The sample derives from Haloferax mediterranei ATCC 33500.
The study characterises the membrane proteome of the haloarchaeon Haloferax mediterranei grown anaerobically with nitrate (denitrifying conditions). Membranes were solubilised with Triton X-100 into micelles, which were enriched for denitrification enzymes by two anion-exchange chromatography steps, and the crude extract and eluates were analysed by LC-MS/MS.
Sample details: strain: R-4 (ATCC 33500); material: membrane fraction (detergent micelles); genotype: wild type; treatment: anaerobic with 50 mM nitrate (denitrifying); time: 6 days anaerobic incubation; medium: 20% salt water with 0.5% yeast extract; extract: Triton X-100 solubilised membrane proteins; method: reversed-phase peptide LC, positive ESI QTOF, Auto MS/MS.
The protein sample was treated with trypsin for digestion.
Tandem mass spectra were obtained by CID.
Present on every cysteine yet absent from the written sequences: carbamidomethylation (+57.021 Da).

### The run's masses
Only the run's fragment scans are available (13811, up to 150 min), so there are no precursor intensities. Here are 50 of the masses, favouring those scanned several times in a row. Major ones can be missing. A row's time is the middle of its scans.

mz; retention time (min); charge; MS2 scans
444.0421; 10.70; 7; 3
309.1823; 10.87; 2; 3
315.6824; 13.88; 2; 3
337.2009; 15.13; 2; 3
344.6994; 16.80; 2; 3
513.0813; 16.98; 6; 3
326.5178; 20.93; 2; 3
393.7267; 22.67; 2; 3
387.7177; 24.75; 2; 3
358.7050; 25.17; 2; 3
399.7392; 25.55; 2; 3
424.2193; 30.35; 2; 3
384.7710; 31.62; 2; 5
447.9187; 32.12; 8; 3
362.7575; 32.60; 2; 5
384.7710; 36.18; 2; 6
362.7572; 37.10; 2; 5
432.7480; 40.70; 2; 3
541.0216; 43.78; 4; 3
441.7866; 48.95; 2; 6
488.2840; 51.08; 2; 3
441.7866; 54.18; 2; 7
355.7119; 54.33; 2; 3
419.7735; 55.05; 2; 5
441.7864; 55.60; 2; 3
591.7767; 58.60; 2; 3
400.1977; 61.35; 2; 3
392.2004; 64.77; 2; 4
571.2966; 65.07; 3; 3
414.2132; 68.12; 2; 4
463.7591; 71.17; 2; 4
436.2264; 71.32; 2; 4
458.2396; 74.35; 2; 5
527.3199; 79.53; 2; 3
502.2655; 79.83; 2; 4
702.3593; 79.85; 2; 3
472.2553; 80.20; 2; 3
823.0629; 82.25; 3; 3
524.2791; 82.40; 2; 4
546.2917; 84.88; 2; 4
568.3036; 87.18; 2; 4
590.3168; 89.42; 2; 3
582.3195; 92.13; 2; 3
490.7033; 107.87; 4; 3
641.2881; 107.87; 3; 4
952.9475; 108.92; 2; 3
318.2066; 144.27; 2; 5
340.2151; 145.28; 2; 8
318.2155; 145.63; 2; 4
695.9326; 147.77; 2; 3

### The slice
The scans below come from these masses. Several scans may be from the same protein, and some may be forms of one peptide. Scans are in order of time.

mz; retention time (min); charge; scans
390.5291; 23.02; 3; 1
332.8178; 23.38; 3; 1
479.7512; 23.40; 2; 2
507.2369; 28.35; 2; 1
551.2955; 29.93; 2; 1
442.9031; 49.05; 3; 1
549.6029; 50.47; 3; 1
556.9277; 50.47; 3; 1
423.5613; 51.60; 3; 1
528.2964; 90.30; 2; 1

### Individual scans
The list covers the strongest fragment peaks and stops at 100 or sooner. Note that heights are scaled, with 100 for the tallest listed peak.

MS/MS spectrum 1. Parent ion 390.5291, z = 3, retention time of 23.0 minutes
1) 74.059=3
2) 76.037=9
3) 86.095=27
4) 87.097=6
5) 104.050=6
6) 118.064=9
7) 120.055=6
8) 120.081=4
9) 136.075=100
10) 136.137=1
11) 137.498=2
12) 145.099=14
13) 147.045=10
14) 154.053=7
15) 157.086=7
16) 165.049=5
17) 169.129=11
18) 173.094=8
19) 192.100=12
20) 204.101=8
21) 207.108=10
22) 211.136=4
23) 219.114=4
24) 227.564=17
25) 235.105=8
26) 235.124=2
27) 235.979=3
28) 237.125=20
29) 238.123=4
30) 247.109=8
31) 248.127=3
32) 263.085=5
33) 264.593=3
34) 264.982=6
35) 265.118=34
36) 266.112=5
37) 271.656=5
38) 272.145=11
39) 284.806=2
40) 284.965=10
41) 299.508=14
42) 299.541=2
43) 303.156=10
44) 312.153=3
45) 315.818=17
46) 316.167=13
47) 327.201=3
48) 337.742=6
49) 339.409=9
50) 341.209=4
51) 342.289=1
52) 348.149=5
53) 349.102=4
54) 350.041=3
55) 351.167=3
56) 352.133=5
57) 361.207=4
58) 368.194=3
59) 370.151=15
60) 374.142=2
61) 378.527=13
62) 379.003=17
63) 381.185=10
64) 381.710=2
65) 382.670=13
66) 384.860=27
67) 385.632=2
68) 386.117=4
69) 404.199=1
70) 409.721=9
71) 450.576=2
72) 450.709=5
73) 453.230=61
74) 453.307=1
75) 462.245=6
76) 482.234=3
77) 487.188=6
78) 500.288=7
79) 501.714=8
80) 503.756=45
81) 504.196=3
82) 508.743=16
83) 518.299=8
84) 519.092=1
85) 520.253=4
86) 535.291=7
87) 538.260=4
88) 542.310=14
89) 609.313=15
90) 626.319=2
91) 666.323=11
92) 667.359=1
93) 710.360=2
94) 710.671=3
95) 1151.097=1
Identified fragments:
mz,ion
542.310,y5
271.656,y5++
409.721,y7++ +FE
453.230,y8++ +S
503.756,y9++ +T
265.118,b2 +YT
247.109,b2-H2O
237.125,a2
384.860,precursor-NH3+++
74.059,immonium T
120.081,immonium F
136.075,immonium Y
Peptide call: YTSFEPGGRR - fairly high
Source protein: Succinate dehydrogenase (sdhD, I3R8D7)

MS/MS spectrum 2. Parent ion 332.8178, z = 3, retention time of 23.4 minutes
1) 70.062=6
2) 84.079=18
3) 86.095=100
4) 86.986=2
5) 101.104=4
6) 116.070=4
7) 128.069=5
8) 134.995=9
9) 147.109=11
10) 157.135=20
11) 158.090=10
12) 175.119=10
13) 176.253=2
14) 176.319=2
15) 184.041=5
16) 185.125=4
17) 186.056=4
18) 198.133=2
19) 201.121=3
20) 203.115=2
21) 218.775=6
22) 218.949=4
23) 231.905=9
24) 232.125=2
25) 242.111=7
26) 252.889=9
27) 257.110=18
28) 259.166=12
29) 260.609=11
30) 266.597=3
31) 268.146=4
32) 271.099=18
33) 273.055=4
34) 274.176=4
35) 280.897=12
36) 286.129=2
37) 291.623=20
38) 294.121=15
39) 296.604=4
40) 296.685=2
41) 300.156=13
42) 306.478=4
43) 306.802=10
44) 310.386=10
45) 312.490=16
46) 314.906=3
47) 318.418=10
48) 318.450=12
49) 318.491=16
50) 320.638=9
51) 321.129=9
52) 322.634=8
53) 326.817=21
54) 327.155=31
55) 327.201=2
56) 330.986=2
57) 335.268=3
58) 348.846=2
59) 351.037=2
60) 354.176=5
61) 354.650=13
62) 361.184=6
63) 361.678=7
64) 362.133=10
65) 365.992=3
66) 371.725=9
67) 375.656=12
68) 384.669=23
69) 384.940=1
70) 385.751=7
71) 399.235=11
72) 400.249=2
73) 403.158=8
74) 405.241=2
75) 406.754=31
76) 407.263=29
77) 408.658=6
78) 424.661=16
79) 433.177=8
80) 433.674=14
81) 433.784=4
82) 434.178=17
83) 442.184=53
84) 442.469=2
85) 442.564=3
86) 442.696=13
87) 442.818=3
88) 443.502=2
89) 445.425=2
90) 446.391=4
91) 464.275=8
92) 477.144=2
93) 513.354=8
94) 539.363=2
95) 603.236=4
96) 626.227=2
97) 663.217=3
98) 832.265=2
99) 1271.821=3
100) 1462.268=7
Identified fragments: none made
Peptide call: unknown

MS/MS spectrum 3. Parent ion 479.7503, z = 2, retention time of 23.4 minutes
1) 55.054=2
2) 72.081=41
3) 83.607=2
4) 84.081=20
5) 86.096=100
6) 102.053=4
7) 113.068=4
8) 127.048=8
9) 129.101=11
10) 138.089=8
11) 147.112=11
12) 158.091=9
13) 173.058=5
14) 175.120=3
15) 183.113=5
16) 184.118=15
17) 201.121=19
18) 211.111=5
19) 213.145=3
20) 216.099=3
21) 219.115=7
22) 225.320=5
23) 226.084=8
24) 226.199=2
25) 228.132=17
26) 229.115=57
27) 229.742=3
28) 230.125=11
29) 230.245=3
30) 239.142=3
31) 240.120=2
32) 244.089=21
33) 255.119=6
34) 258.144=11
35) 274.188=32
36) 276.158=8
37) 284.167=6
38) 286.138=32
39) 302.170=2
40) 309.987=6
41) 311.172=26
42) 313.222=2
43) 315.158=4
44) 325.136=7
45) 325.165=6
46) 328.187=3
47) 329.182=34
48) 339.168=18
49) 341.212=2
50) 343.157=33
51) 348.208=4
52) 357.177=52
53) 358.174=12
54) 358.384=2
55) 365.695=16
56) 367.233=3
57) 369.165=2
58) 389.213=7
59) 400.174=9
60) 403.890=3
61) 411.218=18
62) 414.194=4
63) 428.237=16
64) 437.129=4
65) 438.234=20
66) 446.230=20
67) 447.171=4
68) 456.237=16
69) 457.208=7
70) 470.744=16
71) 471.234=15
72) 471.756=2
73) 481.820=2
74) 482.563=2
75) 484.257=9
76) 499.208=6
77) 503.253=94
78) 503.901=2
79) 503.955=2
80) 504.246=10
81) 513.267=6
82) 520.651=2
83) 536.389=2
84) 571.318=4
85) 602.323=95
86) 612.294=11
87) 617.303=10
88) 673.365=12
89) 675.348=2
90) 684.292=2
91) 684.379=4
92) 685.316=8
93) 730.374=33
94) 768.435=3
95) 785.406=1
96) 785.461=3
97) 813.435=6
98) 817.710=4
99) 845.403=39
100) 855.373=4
Identified fragments:
mz,ion
175.120,y1 +R
274.188,y2 +V
389.213,y3 +D
446.230,y4 +G
503.253,y5 +G
602.323,y6 +V
673.365,y7 +A
730.374,y8 +G
365.695,y8++
845.403,y9 +D
229.115,b2 +LD
286.138,b3 +G
357.177,b4 +A
456.237,b5 +V
513.267,b6 +G
685.316,b8 +GD
158.091,y1-NH3
211.111,b2-H2O
339.168,b4-H2O
438.234,b5-H2O
201.121,a2
258.144,a3
329.182,a4
470.744,precursor-H2O++
471.234,precursor-NH3++
228.132,internal GAV
72.081,immonium V
86.096,immonium L/I
Peptide call: LDGAVGGDVR - high
Source protein: DUF8173 domain-containing protein (HFX_1243, I3R3Z6)

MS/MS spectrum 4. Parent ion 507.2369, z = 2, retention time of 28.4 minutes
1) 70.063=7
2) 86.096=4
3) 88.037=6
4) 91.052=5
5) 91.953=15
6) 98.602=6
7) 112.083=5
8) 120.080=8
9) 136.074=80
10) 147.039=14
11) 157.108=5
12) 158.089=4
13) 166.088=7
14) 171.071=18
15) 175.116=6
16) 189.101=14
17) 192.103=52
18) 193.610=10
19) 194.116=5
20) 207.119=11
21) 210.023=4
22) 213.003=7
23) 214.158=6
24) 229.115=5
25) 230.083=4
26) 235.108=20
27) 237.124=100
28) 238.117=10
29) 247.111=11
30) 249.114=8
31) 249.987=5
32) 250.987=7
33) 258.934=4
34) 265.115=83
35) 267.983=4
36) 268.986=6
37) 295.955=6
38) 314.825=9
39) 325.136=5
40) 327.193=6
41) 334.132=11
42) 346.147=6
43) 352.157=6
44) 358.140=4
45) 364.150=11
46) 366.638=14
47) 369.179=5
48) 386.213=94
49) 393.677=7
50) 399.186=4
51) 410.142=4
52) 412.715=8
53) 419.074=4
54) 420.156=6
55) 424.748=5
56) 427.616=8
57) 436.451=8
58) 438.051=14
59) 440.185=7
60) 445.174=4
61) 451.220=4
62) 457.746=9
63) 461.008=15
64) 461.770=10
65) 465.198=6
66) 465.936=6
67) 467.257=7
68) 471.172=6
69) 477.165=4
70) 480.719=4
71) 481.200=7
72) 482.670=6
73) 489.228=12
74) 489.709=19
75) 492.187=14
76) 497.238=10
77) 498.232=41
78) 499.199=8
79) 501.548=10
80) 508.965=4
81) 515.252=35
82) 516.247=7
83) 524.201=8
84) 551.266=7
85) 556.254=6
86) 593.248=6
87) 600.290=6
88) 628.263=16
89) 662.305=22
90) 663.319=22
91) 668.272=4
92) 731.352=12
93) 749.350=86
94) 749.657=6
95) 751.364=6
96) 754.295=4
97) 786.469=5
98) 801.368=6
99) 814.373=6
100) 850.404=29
Against scan 1, this peptide measures about 156.11 Da lighter. Shared peaks include scan 1's b2. Moved by the same mass, divided by the ion's charge: scan 1's y5 to 386.213 (y4 here), y5++ to 193.610 (y4++ here).
Identified fragments:
mz,ion
175.116,y1 +R
386.213,y4 +PGG
193.610,y4++
515.252,y5 +E
749.350,y7 +SF
850.404,y8 +T
265.115,b2 +YT
352.157,b3 +S
628.263,b5 +FE
157.108,y1-H2O
158.089,y1-NH3
497.238,y5-H2O
731.352,y7-H2O
247.111,b2-H2O
334.132,b3-H2O
481.200,b4-H2O
237.124,a2
498.232,precursor-H2O++
235.108,internal SF
364.150,internal SFE
465.198,internal TSFE
70.063,immonium P
120.080,immonium F
136.074,immonium Y
Peptide call: YTSFEPGGR - high
Source protein: Succinate dehydrogenase (sdhD, I3R8D7)

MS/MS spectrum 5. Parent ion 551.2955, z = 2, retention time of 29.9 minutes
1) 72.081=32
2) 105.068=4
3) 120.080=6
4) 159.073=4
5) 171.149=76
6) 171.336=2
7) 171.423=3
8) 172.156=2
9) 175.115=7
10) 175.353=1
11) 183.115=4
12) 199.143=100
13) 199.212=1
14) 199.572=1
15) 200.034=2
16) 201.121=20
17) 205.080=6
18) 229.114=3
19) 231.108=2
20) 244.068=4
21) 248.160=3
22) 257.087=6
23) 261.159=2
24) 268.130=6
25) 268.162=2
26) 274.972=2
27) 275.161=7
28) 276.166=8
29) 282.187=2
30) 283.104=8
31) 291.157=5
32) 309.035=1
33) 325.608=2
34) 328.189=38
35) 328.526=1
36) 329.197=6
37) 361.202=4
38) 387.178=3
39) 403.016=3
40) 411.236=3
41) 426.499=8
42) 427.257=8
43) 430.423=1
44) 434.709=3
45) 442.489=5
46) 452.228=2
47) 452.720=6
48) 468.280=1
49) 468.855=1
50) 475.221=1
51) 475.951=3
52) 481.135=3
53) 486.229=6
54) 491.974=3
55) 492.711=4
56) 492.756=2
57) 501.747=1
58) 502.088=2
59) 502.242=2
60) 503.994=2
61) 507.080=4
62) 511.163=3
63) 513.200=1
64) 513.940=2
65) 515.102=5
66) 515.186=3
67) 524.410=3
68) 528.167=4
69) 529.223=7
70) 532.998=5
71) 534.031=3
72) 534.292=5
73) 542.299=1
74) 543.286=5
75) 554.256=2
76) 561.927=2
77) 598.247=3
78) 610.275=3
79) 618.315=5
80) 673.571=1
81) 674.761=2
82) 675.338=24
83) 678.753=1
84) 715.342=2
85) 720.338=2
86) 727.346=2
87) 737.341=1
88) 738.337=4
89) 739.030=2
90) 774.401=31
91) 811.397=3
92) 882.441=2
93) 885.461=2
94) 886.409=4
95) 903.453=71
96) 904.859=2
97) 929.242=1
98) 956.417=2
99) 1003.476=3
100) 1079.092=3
Identified fragments:
mz,ion
276.166,y2 +TR
618.315,y5 +ENV
675.338,y6 +G
774.401,y7 +V
903.453,y8 +E
452.228,y8++
199.143,b2 +VV
328.189,b3 +E
427.257,b4 +V
492.756,y9-H2O++
171.149,a2
542.299,precursor-H2O++
201.121,internal VT
72.081,immonium V
Peptide call: VVEVGENVTR - high
Source protein: Alcohol dehydrogenase (adh, I3R907)

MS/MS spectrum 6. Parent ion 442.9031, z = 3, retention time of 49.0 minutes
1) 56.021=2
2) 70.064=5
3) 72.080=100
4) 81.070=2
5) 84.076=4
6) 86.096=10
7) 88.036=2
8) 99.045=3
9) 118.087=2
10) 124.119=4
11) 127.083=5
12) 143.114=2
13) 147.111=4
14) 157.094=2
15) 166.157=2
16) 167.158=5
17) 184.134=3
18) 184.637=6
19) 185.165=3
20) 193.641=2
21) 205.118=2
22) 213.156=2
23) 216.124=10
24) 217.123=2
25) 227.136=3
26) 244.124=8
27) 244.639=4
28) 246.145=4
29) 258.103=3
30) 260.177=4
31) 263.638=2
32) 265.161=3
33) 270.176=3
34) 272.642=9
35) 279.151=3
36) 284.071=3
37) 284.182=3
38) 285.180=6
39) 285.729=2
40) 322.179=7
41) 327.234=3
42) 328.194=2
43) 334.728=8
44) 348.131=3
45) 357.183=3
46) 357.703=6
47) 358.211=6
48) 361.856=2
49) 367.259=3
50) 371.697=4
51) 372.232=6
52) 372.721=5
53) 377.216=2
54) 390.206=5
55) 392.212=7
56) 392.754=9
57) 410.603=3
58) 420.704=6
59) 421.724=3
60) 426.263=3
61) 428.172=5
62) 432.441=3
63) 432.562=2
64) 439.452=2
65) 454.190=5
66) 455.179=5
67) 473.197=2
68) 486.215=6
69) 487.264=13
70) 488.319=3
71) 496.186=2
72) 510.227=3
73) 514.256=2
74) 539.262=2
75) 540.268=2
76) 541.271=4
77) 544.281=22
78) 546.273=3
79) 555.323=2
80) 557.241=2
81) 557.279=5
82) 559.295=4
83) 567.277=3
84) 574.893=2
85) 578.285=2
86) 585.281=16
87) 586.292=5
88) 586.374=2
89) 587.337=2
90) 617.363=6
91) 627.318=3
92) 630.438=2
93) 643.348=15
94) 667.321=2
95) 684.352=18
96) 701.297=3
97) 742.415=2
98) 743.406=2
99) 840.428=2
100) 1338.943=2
Identified fragments:
mz,ion
390.206,y3 +NTR
487.264,y4 +P
544.281,y5 +G
272.642,y5++
643.348,y6 +V
322.179,y6++
742.415,y7 +V
157.094,b2 +VG
585.281,b6
684.352,b7 +V
840.428,b9 +VG
263.638,y5-H2O++
541.271,y10-H2O++
454.190,b5-H2O
567.277,b6-H2O
185.165,internal LV-CO
213.156,internal LV
70.064,immonium P
72.080,immonium V
86.096,immonium L/I
Peptide call: VGAEDLVVGPNTR - high
Source protein: DUF8173 domain-containing protein (HFX_1243, I3R3Z6)

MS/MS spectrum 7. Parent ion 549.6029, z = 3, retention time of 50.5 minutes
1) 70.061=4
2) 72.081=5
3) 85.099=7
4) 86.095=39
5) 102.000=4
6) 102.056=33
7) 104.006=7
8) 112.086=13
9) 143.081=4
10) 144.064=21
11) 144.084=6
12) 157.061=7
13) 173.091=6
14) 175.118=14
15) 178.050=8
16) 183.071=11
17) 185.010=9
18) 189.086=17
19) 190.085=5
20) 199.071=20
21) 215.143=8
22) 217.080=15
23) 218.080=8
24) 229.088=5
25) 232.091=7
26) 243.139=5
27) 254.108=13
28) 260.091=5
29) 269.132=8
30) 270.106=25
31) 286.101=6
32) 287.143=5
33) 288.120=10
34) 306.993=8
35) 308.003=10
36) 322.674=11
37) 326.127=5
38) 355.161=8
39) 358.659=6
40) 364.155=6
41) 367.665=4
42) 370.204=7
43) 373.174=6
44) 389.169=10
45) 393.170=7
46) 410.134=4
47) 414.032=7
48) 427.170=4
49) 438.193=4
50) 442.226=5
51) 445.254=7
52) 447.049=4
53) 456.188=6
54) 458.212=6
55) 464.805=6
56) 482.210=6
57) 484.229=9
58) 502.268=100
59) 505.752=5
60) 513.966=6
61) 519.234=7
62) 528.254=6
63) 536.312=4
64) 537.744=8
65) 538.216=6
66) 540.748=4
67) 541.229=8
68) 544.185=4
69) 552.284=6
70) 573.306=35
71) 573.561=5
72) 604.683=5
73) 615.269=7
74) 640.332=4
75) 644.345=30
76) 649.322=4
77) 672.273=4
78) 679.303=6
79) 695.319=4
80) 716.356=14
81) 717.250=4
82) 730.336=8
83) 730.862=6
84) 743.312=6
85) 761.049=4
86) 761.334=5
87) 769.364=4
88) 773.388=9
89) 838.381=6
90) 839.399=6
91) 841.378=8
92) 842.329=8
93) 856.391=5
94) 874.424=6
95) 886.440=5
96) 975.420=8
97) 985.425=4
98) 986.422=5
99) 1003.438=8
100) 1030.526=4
Identified fragments:
mz,ion
175.118,y1 +R
445.254,y4 +GNV
502.268,y5 +G
573.306,y6 +A
644.345,y7 +A
322.674,y7++
773.388,y8 +E
1030.526,y11 +GSL
217.080,b2 +DT
288.120,b3 +A
389.169,b4 +T
761.334,b8
874.424,b9 +L
1003.438,b10 +E
199.071,b2-H2O
270.106,b3-H2O
743.312,b8-H2O
856.391,b9-H2O
189.086,a2
143.081,internal AA
173.091,internal TA
72.081,immonium V
86.095,immonium L/I
102.056,immonium E
112.086,immonium R-NH3
Peptide call: DTATIDGSLEAAGGNVR - high
Source protein: DUF8173 domain-containing protein (HFX_1243, I3R3Z6)

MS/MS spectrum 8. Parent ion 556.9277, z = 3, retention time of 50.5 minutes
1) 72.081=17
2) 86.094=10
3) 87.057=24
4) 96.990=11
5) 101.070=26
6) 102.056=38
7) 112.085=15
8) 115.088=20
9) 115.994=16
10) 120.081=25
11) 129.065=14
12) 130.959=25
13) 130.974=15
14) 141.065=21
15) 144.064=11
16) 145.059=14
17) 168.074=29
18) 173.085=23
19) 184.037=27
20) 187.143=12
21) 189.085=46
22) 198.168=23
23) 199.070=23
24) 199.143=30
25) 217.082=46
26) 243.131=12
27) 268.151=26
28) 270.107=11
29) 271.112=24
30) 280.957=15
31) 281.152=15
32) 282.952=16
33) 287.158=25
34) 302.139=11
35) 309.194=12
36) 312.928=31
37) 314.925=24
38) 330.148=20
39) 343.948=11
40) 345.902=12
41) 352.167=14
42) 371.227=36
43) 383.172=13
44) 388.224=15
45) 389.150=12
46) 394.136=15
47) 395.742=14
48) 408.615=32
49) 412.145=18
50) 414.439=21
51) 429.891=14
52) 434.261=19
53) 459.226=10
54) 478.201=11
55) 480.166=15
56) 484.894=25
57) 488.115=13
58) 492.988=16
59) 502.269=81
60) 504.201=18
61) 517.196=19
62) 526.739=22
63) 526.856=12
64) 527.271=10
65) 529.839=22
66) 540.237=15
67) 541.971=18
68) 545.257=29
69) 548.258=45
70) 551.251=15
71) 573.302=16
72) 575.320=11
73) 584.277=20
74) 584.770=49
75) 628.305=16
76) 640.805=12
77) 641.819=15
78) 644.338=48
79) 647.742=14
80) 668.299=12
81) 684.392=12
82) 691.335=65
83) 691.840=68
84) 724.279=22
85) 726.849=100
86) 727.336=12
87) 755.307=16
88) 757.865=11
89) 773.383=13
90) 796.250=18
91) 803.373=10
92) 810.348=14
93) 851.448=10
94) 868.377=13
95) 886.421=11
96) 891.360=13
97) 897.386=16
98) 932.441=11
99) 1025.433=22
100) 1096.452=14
Compared with scan 7, the neutral mass is about 21.97 Da heavier. Recurring here: that scan's b2, y5, y6, y7 and y8. Moved by the same mass: that scan's b10 to 1025.433.
Identified fragments:
mz,ion
388.224,y3 +NVR
502.269,y5 +GG
573.302,y6 +A
287.158,y6++
644.338,y7 +A
773.383,y8 +E
584.277,y12++
640.805,y13++ +I
691.335,y14++ +T
726.849,y15++ +A
217.082,b2 +DT
1025.433,b10
1096.452,b11 +A
243.131,y5-NH3++
199.070,b2-H2O
270.107,b3-H2O
189.085,a2
551.251,precursor-NH3+++
72.081,immonium V
86.094,immonium L/I
112.085,immonium R-NH3
691.840,y14++ isotope
Peptide call: DTATIDGSLEAAGGNVR + a sodium ion in place of a proton (+21.982 Da) (site open) - fairly high
Source protein: DUF8173 domain-containing protein (HFX_1243, I3R3Z6)

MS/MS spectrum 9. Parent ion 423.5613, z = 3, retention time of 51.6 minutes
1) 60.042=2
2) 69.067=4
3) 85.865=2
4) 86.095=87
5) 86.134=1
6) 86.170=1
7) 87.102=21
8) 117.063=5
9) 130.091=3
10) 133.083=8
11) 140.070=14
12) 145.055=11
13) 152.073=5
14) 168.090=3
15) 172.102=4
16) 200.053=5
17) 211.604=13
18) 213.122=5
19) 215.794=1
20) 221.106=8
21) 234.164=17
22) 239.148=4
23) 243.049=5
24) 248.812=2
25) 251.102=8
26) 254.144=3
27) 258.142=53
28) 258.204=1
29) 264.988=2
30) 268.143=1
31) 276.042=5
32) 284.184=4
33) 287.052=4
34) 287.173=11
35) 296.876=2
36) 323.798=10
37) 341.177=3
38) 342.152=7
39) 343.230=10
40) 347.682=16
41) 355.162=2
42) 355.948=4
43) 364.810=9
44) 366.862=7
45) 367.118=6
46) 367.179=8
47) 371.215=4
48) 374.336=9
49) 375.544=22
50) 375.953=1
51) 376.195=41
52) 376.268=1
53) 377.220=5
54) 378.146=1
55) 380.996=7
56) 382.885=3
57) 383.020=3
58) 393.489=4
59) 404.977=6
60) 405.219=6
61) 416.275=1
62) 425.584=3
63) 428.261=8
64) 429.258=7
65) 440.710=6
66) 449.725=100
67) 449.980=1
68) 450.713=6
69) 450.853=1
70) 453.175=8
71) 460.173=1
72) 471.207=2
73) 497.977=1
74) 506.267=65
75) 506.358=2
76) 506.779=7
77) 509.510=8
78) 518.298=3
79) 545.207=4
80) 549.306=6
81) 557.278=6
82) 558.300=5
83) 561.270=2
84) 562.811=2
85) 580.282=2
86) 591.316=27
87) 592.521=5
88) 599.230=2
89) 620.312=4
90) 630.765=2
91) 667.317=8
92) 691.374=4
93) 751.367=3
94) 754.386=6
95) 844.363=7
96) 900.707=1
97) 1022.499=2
Identified fragments:
mz,ion
428.261,y4
347.682,y6++ +HE
751.367,y7 +G
376.195,y7++
449.725,y8++ +F
506.267,y9++ +I
562.811,y10++ +L
375.544,y10+++
591.316,y11++ +G
258.142,b3 +SGL
518.298,b5 +IF
117.063,a2
342.152,internal FGH
86.095,immonium L/I
Peptide call: SGLIFGHEPVGR - high
Source protein: Alcohol dehydrogenase (adh, I3R907)

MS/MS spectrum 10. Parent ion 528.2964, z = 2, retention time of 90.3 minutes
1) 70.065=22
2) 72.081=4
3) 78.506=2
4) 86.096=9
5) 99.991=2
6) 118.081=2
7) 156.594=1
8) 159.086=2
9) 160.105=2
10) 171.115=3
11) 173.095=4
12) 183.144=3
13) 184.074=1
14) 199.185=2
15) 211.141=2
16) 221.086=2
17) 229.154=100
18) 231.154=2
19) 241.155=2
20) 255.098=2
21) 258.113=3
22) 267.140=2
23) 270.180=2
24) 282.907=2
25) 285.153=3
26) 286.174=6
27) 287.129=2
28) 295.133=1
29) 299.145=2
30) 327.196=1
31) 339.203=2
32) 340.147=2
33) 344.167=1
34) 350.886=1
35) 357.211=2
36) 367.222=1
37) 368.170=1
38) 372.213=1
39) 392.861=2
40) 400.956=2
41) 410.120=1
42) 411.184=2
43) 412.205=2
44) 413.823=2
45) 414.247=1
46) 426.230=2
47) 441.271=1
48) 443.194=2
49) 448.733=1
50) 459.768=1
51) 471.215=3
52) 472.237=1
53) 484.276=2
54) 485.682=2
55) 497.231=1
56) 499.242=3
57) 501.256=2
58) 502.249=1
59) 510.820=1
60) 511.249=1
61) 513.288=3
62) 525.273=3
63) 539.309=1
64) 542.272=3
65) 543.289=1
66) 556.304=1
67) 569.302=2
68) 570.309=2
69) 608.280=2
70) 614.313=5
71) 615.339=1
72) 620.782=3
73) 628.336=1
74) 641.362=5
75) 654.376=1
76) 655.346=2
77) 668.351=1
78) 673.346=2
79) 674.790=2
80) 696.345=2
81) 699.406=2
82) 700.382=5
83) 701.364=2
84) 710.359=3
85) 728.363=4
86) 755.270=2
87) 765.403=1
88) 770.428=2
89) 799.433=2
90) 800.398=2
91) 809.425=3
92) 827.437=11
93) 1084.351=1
Identified fragments:
mz,ion
229.154,y2 +PI
770.428,y8
173.095,b2 +TA
286.174,b3 +L
357.211,b4 +A
543.289,b5 +W
728.363,b8 +AGG
827.437,b9 +V
211.141,y2-H2O
339.203,b4-H2O
525.273,b5-H2O
710.359,b8-H2O
809.425,b9-H2O
285.153,internal AGGV
70.065,immonium P
72.081,immonium V
86.096,immonium L/I
Peptide call: TALAWAGGVPI - high
Source protein: Succinate dehydrogenase (sdhD, I3R8D7)

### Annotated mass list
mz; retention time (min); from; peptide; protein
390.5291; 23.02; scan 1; YTSFEPGGRR; sdhD
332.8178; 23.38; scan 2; no label; -
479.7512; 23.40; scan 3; LDGAVGGDVR; DUF8173 domain-containing protein (I3R3Z6)
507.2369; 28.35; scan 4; YTSFEPGGR; sdhD
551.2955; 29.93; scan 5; VVEVGENVTR; adh
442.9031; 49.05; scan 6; VGAEDLVVGPNTR; DUF8173 domain-containing protein (I3R3Z6)
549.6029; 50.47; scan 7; DTATIDGSLEAAGGNVR; DUF8173 domain-containing protein (I3R3Z6)
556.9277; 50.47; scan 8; DTATIDGSLEAAGGNVR + a sodium ion in place of a proton (+21.982 Da) (site open); DUF8173 domain-containing protein (I3R3Z6)
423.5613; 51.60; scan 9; SGLIFGHEPVGR; adh
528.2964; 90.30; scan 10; TALAWAGGVPI; sdhD

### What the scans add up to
- Scans 1, 4 and 10: 3 peptides of Succinate dehydrogenase (sdhD, I3R8D7). These scans cover residues 5-14 and 113-123 of its 123 residues.
- Scans 3, 6, 7 and 8: 3 peptides of DUF8173 domain-containing protein (HFX_1243, I3R3Z6). These scans cover residues 115-154 of its 376 residues.
- Scans 5 and 9: 2 peptides of Alcohol dehydrogenase (adh, I3R907). These scans cover residues 58-79 of its 355 residues.